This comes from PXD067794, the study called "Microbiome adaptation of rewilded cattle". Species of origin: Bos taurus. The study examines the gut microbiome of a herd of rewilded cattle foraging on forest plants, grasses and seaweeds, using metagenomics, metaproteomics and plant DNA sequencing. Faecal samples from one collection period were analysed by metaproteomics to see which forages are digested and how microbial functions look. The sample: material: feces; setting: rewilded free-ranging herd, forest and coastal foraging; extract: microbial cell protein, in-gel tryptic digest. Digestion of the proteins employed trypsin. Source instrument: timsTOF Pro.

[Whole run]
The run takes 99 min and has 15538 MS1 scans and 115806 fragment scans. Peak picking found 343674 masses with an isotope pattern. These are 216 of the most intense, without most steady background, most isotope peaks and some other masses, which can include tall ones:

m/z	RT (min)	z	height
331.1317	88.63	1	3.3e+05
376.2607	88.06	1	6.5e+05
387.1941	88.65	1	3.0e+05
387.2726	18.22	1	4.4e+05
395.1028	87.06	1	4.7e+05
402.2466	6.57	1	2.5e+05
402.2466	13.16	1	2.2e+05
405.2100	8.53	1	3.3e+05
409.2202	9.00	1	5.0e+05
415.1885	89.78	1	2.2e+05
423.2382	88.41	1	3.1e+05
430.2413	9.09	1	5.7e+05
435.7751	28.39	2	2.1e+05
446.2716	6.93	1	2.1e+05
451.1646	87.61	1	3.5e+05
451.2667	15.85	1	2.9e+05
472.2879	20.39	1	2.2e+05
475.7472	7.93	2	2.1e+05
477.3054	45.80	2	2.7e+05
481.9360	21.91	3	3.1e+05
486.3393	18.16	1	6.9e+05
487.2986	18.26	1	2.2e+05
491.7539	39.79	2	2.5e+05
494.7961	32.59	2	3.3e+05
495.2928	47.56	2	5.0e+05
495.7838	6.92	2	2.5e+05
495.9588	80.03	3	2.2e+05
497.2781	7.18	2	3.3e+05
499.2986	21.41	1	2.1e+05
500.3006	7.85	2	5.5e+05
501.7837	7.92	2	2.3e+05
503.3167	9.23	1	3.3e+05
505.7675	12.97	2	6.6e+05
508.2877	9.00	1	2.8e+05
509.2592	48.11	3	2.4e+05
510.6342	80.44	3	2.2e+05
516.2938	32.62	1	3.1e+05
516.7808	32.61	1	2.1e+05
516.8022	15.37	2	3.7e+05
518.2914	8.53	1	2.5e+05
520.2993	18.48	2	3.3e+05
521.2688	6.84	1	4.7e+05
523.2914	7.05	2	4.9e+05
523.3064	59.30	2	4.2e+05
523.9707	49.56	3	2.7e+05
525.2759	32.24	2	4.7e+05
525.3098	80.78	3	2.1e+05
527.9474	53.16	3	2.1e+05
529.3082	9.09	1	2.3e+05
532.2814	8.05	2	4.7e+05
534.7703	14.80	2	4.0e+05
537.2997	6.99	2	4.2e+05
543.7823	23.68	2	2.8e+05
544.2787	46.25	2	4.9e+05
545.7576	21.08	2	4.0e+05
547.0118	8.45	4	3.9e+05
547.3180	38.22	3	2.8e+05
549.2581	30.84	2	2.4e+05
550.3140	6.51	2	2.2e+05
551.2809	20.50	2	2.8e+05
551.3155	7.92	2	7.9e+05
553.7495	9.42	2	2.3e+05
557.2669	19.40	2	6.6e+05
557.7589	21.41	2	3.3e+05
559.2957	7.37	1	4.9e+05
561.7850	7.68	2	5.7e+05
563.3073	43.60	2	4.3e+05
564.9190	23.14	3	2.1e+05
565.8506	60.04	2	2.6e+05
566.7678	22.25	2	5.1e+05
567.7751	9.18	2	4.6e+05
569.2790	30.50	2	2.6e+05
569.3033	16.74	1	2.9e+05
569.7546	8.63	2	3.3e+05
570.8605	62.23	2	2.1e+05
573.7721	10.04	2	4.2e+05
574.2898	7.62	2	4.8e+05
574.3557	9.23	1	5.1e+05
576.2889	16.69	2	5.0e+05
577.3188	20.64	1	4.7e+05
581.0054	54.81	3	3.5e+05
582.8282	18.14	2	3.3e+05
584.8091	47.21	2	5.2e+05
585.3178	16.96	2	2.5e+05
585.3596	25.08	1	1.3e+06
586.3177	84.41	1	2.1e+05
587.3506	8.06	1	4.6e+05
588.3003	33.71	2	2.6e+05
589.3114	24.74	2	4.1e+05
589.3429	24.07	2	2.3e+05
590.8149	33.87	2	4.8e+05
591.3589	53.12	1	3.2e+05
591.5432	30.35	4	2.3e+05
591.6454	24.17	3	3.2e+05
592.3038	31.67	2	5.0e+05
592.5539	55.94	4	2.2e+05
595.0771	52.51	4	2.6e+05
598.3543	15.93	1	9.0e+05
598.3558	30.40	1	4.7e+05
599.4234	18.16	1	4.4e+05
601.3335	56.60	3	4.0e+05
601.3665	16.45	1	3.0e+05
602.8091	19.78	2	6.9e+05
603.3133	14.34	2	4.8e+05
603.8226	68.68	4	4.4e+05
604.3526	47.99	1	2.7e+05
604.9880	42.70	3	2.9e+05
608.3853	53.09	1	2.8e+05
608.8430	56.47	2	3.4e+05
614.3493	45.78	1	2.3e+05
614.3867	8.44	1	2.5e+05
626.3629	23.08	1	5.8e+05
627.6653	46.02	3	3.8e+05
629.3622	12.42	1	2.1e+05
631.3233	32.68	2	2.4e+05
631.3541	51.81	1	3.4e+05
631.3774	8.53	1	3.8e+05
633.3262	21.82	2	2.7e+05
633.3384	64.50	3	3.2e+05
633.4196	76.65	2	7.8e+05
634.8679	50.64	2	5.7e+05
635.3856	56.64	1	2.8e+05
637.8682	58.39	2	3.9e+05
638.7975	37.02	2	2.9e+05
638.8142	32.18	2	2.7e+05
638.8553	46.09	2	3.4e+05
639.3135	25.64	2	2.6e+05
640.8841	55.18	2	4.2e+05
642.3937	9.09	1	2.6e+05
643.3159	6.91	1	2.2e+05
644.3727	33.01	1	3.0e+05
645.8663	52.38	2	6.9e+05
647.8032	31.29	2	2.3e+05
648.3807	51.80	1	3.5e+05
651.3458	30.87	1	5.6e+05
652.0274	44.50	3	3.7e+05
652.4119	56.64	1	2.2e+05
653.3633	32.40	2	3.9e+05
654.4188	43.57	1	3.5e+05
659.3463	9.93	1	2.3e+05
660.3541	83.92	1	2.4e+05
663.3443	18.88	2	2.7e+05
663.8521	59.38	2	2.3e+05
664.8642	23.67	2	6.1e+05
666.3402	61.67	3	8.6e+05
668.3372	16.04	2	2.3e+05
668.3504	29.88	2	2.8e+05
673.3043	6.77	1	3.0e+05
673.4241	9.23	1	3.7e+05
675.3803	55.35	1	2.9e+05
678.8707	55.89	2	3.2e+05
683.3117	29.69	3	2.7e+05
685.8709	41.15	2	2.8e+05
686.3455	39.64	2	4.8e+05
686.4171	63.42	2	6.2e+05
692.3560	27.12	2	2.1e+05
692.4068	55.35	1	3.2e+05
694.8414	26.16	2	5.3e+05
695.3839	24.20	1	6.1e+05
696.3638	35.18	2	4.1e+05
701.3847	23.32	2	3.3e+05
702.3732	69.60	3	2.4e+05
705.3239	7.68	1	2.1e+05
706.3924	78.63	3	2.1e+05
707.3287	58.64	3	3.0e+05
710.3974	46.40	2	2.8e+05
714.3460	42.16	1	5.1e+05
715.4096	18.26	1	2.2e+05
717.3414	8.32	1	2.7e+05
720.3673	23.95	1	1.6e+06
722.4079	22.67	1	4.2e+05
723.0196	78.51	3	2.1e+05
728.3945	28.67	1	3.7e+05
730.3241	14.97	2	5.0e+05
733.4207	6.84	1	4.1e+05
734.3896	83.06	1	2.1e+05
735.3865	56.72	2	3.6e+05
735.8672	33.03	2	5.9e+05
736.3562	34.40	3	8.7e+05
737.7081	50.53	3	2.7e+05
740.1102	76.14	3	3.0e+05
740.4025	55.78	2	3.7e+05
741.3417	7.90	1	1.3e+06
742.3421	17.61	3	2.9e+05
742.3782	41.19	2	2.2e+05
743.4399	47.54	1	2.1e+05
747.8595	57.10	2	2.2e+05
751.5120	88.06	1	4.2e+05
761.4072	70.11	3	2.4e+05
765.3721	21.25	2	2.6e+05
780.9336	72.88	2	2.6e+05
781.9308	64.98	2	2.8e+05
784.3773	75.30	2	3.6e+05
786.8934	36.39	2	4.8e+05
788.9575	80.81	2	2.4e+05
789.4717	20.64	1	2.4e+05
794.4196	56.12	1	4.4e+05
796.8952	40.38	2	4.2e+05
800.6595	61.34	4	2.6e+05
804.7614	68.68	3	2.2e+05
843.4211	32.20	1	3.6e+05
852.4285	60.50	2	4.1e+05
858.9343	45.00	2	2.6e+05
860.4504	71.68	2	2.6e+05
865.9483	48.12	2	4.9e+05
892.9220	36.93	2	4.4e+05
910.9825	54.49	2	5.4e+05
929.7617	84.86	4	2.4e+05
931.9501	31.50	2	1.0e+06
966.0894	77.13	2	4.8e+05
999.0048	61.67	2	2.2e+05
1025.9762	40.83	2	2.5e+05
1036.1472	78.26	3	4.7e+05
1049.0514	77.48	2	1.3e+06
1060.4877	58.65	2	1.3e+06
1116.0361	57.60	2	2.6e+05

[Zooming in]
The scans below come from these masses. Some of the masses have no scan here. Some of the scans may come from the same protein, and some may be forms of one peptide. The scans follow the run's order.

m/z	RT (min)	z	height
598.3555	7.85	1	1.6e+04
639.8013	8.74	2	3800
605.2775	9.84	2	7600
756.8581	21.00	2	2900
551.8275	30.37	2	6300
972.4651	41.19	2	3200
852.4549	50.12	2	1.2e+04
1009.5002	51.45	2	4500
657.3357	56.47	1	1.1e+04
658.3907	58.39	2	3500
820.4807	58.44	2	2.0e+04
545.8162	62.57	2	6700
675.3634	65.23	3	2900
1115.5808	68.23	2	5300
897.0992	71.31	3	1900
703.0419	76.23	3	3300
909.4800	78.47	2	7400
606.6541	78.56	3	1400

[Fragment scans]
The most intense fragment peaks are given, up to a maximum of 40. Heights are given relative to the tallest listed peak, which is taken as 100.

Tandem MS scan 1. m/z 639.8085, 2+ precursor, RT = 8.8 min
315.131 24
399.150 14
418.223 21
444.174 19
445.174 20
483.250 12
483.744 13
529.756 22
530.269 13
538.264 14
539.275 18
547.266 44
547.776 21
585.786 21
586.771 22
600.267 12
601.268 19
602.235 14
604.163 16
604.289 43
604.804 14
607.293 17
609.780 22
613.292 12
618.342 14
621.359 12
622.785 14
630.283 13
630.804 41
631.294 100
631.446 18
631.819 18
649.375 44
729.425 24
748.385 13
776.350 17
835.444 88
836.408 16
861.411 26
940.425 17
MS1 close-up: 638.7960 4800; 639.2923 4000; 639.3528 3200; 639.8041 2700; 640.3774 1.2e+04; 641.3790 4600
Fragment ions: y5+ 649.375, y7+ 835.444, y7++ 418.223, y9++ 547.266, y10++ 604.289, b3+ 315.131, b4+ 444.174, y9-H2O++ 538.264, p-H2O++ 630.804, p-NH3++ 631.294
Candidate: ANEEGEAQKFR
Estimated confidence: almost certain

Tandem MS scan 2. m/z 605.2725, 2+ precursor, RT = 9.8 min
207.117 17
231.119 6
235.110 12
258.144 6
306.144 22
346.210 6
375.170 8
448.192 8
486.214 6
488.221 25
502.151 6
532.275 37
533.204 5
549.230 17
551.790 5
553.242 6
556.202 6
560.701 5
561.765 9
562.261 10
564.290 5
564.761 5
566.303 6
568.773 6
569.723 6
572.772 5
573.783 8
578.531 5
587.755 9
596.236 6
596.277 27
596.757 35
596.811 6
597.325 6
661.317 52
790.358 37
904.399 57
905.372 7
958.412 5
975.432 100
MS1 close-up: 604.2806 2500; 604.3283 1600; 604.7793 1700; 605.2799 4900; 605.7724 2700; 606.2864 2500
Fragment ions: y3+ 346.210, y5+ 532.275, y6+ 661.317, y7+ 790.358, y8+ 904.399, y9+ 975.432, y9++ 488.221, y10++ 561.765, b2+ 235.110, b3+ 306.144, b5+ 549.230, y2-NH3+ 258.144, y9-NH3+ 958.412, y10-NH3++ 553.242, p-H2O++ 596.277, p-NH3++ 596.757, y10++ isotope 562.261
Candidate: SFANEEGEAQK
Estimated confidence: almost certain

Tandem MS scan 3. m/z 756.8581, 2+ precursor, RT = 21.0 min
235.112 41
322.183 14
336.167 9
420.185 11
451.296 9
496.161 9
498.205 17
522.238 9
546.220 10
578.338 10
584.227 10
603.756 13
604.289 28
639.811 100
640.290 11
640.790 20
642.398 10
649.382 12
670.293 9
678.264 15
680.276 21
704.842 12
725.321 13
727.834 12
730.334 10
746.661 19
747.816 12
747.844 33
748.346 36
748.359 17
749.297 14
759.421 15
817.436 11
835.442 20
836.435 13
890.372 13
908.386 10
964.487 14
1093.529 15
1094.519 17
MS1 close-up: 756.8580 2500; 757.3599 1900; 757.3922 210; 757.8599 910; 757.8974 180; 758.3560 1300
Relative to scan 1, this peptide measures about 234.10 Da heavier. Recurring here: scan 1's y5+, y7+ and y10++. Shifted by that mass: scan 1's b4+ to 678.264 (b6+ here).
Fragment ions: y2+ 322.183, y4+ 578.338, y5+ 649.382, y7+ 835.442, y8+ 964.487, y9+ 1093.529, y10++ 604.289, y11++ 639.811, b2+ 235.112, b4+ 420.185, b6+ 678.264, y7-H2O+ 817.436, y12-NH3++ 704.842, p-H2O++ 747.844, p-NH3++ 748.346
Candidate: SFANEEGEAQKFR
Estimated confidence: almost certain

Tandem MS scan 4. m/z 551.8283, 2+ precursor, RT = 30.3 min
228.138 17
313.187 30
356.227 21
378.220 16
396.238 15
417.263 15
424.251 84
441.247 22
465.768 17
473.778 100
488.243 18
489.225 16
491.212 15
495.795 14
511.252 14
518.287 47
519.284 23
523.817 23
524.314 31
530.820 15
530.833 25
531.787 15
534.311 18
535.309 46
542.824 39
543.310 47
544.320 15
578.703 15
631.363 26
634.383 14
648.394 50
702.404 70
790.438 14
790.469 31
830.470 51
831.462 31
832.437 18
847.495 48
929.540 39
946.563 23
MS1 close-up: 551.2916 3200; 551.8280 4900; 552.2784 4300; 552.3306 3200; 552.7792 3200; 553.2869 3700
Fragment ions: y4+ 535.309, y5+ 648.394, y7+ 790.469, y8+ 847.495, y8++ 424.251, y9+ 946.563, y9++ 473.778, b4+ 313.187, y4-NH3+ 518.287, y5-NH3+ 631.363, y6-NH3+ 702.404, y8-NH3+ 830.470, y9-NH3+ 929.540, p-H2O++ 542.824, p-NH3++ 543.310
Candidate: GVVGAALGFRR
Estimated confidence: almost certain

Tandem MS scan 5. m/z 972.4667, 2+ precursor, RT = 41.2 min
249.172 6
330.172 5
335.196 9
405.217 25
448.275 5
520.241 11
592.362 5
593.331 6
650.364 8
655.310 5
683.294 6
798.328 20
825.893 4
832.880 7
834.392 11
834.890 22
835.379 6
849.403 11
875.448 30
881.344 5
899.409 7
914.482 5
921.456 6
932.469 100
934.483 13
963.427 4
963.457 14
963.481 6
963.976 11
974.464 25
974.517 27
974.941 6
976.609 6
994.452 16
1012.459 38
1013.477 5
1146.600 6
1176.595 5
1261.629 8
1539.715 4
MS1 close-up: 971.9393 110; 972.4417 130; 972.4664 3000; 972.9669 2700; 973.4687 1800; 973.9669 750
Fragment ions: y3+ 335.196, y4+ 448.275, y9+ 875.448, y10+ 932.469, y12+ 1146.600, y13+ 1261.629, y15+ 1539.715, y16++ 834.392, b3+ 405.217, b4+ 520.241, b6+ 798.328, b8+ 1012.459, b8-H2O+ 994.452, p-H2O++ 963.457, y16++ isotope 834.890
Candidate: LYQDYDTIGPEGGSLTSK
Estimated confidence: almost certain

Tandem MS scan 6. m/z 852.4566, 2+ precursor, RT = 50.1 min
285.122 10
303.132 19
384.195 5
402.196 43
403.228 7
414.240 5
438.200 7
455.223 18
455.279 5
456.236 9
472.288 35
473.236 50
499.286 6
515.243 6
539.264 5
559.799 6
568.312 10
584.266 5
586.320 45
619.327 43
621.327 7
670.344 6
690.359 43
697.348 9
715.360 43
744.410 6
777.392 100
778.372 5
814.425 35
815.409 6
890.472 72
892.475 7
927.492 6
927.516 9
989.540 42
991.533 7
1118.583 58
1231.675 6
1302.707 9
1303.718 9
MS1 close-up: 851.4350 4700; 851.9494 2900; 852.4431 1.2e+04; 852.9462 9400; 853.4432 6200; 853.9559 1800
Fragment ions: y4+ 472.288, y5+ 619.327, y6+ 690.359, y7+ 777.392, y8+ 890.472, y9+ 989.540, y10+ 1118.583, y10++ 559.799, y11+ 1231.675, y12+ 1302.707, b3+ 303.132, b4+ 402.196, b5+ 473.236, b6+ 586.320, b7+ 715.360, b8+ 814.425, b9+ 927.516, b3-H2O+ 285.122, b4-H2O+ 384.195, b5-H2O+ 455.223, b6-H2O+ 568.312, b7-H2O+ 697.348, y12+ isotope 1303.718
Candidate: SSQVAIEVLSAM[Oxidation]PTVR
Estimated confidence: almost certain

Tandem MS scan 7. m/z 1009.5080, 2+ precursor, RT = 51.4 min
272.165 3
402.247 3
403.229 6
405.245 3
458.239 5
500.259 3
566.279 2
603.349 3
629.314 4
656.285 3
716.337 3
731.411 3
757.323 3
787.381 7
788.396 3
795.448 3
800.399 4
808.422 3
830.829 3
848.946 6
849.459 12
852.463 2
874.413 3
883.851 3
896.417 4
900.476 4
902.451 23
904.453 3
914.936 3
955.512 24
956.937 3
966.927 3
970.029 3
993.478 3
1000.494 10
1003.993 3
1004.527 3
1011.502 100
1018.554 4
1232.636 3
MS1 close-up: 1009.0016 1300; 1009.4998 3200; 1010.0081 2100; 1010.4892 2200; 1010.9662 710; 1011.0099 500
Fragment ions: y3+ 403.229, y5+ 603.349, y6+ 731.411, y17++ 896.417, b6+ 629.314, b7+ 716.337, b8+ 787.381, b9+ 900.476, p-H2O++ 1000.494
Candidate: ILDDATSALDANSQSLVER
Estimated confidence: highly likely

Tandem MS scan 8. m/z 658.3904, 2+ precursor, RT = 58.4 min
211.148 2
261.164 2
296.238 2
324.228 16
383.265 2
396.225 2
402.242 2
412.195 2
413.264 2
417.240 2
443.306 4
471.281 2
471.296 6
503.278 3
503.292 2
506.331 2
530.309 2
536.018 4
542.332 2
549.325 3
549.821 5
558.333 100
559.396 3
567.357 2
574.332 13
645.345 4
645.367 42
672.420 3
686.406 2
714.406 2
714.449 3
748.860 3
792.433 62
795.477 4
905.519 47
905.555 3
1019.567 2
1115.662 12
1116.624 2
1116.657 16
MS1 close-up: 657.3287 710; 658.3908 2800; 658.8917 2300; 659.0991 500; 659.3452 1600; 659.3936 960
Fragment ions: y3+ 402.242, y4+ 503.292, y5+ 574.332, y6+ 645.367, y7+ 792.433, y8+ 905.519, y10+ 1115.662, y10++ 558.333, y10-H2O++ 549.325, y10-NH3++ 549.821, b5-H2O+ 506.331, b8-H2O+ 795.477, internal PIL 324.228, internal PILF 471.296, internal PILFA 542.332, y10+ isotope 1116.657
Candidate: TVPILFAATVQR
Estimated confidence: almost certain

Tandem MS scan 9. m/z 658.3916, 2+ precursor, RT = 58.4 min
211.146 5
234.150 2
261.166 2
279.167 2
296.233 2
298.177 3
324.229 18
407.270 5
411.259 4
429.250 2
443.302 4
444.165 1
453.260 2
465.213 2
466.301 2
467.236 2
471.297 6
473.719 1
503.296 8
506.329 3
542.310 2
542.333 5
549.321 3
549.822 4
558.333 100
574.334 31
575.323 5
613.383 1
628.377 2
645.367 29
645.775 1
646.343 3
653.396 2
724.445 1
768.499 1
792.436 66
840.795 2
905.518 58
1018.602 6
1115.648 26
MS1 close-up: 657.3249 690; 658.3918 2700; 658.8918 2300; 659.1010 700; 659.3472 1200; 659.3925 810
Same precursor as scan 8 and at about the same time. Recurring here: scan 8's y4+, y5+, y6+, y7+, y8+, y10+ and y10++.
Fragment ions: y4+ 503.296, y5+ 574.334, y6+ 645.367, y7+ 792.436, y8+ 905.518, y8++ 453.260, y9+ 1018.602, y10+ 1115.648, y10++ 558.333, b3+ 298.177, b4+ 411.259, y10-H2O++ 549.321, y10-NH3++ 549.822, b5-H2O+ 506.329, b6-H2O+ 653.396, b7-H2O+ 724.445, internal PI 211.146, internal PIL 324.229, internal PILF 471.297, internal PILFA 542.333
Candidate: TVPILFAATVQR
Estimated confidence: almost certain

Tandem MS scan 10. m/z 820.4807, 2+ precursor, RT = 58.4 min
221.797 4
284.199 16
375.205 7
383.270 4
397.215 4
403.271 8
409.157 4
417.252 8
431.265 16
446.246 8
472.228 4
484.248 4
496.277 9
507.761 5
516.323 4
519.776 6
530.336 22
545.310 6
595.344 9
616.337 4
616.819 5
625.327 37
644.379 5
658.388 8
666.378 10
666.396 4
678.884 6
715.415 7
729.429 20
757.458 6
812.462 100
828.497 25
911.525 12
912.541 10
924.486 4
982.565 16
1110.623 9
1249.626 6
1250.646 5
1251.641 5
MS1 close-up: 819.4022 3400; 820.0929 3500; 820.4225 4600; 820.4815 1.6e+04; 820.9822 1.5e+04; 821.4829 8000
Fragment ions: y5+ 431.265, y6+ 545.310, y7+ 658.388, y8+ 729.429, y15++ 678.884, b3+ 284.199, b10+ 911.525, b11+ 982.565, y9-H2O+ 812.462
Candidate: ALVALGAVDTALNAVGGK
Estimated confidence: less likely

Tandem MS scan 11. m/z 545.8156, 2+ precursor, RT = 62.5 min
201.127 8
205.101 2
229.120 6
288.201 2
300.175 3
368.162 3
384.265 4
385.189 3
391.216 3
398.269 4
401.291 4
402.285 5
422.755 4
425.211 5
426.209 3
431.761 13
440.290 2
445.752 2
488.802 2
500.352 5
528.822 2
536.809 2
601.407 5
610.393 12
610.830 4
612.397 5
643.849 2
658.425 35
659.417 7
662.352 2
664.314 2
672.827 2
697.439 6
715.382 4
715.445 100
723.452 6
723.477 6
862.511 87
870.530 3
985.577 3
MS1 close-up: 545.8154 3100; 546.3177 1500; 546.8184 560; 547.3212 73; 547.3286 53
Fragment ions: y2+ 288.201, y3+ 401.291, y4+ 500.352, y5+ 601.407, y6+ 658.425, y7+ 715.445, y8+ 862.511, y8++ 431.761, b2+ 229.120, y3-NH3+ 384.265, y7-H2O+ 697.439, y8-H2O++ 422.755, p-H2O++ 536.809
Candidate: DIFGGTVLLR
Estimated confidence: almost certain

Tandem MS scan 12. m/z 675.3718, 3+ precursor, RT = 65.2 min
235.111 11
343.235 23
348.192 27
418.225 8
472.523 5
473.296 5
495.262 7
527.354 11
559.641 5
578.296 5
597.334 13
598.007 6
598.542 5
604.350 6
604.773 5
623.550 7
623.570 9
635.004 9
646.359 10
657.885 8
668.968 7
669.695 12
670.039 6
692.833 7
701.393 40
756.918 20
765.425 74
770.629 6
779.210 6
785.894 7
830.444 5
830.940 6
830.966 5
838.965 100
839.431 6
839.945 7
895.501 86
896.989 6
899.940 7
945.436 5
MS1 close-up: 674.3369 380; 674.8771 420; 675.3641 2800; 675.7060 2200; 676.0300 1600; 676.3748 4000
Fragment ions: y3+ 343.235, y5+ 527.354, y11++ 657.885, y12++ 701.393, y13++ 765.425, y14++ 838.965, y14+++ 559.641, y15++ 895.501, y15+++ 597.334, y16+++ 646.359, b2+ 235.111, b3+ 348.192, b4+ 495.262, b11++ 692.833, y13-NH3++ 756.918, y14-NH3++ 830.444, p-NH3+++ 669.695, y14-NH3++ isotope 830.940
Candidate: SFLFQSFRENQLAIPVK
Estimated confidence: almost certain

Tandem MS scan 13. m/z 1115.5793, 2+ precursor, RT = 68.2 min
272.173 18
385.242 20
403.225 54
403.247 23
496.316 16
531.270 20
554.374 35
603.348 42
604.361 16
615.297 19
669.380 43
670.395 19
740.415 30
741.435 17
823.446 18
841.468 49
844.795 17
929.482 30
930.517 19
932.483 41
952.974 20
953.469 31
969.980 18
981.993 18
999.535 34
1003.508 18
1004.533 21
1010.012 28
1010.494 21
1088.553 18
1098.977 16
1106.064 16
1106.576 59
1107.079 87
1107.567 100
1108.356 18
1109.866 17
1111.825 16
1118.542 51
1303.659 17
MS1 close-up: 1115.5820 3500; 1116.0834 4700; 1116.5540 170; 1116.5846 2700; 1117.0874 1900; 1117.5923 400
Against scan 7, the neutral mass is about 212.14 Da heavier. Shared peaks include that scan's y3+ and y5+. Moved by the same mass: scan 7's b6+ to 841.468 (b8+ here), b8+ to 999.535 (b10+ here).
Fragment ions: y3+ 403.225, y5+ 603.348, y8+ 932.483, y9+ 1003.508, y10+ 1118.542, y18++ 952.974, b6+ 669.380, b7+ 740.415, b8+ 841.468, b10+ 999.535, b8-H2O+ 823.446, p-H2O++ 1106.576, p-NH3++ 1107.079, y18++ isotope 953.469
Candidate: VLILDDATSALDANSQSLVER
Estimated confidence: almost certain

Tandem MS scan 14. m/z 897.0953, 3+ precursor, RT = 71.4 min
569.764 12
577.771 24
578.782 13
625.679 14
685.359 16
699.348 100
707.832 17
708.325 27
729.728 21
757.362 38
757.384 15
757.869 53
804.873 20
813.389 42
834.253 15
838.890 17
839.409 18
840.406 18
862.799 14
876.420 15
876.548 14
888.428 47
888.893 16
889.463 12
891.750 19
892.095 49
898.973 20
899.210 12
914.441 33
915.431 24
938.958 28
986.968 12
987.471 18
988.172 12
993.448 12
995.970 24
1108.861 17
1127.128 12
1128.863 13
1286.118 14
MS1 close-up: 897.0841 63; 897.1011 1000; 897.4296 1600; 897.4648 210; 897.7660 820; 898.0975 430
Fragment ions: y7+ 699.348, y8+ 813.389, y9+ 914.441, y14++ 804.873, b11++ 707.832, b12++ 757.362, b13++ 838.890, b14++ 888.428, b15++ 938.958, b16++ 995.970, b16-H2O++ 986.968, b16-NH3++ 987.471, b12++ isotope 757.869
Candidate: FFKPAMPFDWM[Oxidation]VYVTNPDGSPAR
Estimated confidence: less likely
Runners-up: FFKPAM[Oxidation]PFDWMVYVTNPDGSPAR - less likely; FFKPAMPFDW[Oxidation]MVYVTNPDGSPAR - less likely
Positional isomers that this scan does not fully resolve.

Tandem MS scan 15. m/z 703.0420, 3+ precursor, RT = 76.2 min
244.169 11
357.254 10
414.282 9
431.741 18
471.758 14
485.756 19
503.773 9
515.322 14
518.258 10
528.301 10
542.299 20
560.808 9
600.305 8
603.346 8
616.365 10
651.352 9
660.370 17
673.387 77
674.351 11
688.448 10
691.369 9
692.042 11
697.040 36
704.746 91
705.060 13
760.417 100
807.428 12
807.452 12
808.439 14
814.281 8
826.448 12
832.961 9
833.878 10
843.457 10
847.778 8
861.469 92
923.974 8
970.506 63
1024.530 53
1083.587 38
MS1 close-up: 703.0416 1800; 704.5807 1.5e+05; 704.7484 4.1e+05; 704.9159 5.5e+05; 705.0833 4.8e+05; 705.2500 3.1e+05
Fragment ions: y2+ 244.169, y3+ 357.254, y5+ 515.322, y6+ 616.365, y7+ 673.387, y8+ 760.417, y9+ 861.469, y10+ 1024.530, b6+ 660.370, b7+ 807.428, b8+ 970.506, b8++ 485.756, b9+ 1083.587, b9++ 542.299, b11++ 674.351, y9-H2O+ 843.457, y10-H2O++ 503.773, b17-NH3++ 923.974, p-H2O+++ 697.040
Candidate: GFVDKLFYIYTSGTTGLPK
Estimated confidence: almost certain

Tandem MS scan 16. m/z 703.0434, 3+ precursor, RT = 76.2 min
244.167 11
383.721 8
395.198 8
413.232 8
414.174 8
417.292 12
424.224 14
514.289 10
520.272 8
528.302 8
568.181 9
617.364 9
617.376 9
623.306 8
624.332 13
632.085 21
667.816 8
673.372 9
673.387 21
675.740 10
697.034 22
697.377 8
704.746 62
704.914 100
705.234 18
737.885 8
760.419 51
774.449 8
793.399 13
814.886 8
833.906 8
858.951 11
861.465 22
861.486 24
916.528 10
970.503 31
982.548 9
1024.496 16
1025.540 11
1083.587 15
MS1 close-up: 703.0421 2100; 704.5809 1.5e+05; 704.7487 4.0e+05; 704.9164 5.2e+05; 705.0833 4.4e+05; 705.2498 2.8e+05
Same precursor as scan 15 and at about the same time. Recurring here: that scan's b8+, b9+, y2+, y7+, y8+ and y9+.
Fragment ions: y2+ 244.167, y7+ 673.387, y8+ 760.419, y9+ 861.465, y18++ 1025.540, b8+ 970.503, b9+ 1083.587, p-H2O+++ 697.034, internal LFY 424.224
Candidate: GFVDKLFYIYTSGTTGLPK
Estimated confidence: highly likely

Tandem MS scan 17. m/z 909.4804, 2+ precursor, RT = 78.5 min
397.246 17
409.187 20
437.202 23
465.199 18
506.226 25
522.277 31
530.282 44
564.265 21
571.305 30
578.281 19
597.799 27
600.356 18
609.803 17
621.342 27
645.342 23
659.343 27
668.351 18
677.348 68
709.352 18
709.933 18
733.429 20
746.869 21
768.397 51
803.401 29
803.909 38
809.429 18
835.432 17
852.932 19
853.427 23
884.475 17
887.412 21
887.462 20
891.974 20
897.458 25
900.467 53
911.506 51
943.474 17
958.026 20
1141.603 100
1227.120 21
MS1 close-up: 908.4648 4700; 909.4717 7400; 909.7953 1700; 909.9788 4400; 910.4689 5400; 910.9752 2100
Fragment ions: y3+ 409.187, y4+ 522.277, y5+ 621.342, y6+ 768.397, y9+ 1141.603, y9++ 571.305, y13++ 803.401, y14++ 852.932, b5+ 530.282, b6+ 677.348, b4-H2O+ 397.246, b6-H2O+ 659.343, p-H2O++ 900.467, internal TTDF 465.199, internal PLYFVI 733.429, y13++ isotope 803.909, y14++ isotope 853.427
Candidate: IVTTDFPLYFVIM[Oxidation]SR
Estimated confidence: almost certain

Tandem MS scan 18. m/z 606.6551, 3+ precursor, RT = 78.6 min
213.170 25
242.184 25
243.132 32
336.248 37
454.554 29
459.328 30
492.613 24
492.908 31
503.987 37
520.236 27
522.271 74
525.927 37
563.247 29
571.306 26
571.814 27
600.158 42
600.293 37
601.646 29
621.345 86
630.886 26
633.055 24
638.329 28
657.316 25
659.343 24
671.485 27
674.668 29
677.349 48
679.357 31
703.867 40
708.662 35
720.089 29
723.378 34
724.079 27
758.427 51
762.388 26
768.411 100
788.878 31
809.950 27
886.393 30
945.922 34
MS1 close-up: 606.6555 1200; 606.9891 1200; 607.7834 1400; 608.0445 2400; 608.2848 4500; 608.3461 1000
The same neutral mass as scan 17, in a different charge state and at about the same time. The peaks in common include scan 17's b6+, y4+, y5+, y6+ and y9++.
Fragment ions: y4+ 522.271, y5+ 621.345, y6+ 768.411, y9++ 571.306, b6+ 677.349, b6-H2O+ 659.343
Candidate: IVTTDFPLYFVIM[Oxidation]SR
Estimated confidence: highly likely

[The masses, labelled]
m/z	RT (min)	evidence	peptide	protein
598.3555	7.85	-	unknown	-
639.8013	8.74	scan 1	ANEEGEAQKFR	TAP1
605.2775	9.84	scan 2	SFANEEGEAQK	TAP1
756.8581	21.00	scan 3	SFANEEGEAQKFR	TAP1
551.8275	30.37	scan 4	GVVGAALGFRR	TAP1
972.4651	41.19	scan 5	LYQDYDTIGPEGGSLTSK	ANK1
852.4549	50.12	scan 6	SSQVAIEVLSAM[Oxidation]PTVR	TAP1
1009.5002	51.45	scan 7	ILDDATSALDANSQSLVER	TAP1
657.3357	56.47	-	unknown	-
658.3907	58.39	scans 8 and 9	TVPILFAATVQR	SLC27A4
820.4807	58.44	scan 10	ALVALGAVDTALNAVGGK (only a guess)	-
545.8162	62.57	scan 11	DIFGGTVLLR	SLC27A4
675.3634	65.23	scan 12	SFLFQSFRENQLAIPVK	ANK1
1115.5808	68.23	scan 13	VLILDDATSALDANSQSLVER	TAP1
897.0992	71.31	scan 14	FFKPAMPFDWM[Oxidation]VYVTNPDGSPAR (only a guess)	-
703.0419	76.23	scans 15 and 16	GFVDKLFYIYTSGTTGLPK	SLC27A4
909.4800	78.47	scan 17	IVTTDFPLYFVIM[Oxidation]SR	ANK1
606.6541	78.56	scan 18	IVTTDFPLYFVIM[Oxidation]SR	ANK1

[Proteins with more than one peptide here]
- Scans 1, 2, 3, 4, 6, 7 and 13: 7 peptides of Antigen peptide transporter 1 (TAP1, A6QPZ6). These scans cover residues 74-84, 363-391 and 663-683 of its 750 residues.
- Scans 5, 12, 17 and 18: 3 peptides of Ankyrin-1 (ANK1, A0AAA9SPF9). These scans cover residues 1086-1118 and 1344-1360 of its 1892 residues.
- Scans 8, 9, 11, 15 and 16: 3 peptides of Arachidonate--CoA ligase (SLC27A4, Q0VCQ2). These scans cover residues 52-61, 75-86 and 236-254 of its 643 residues.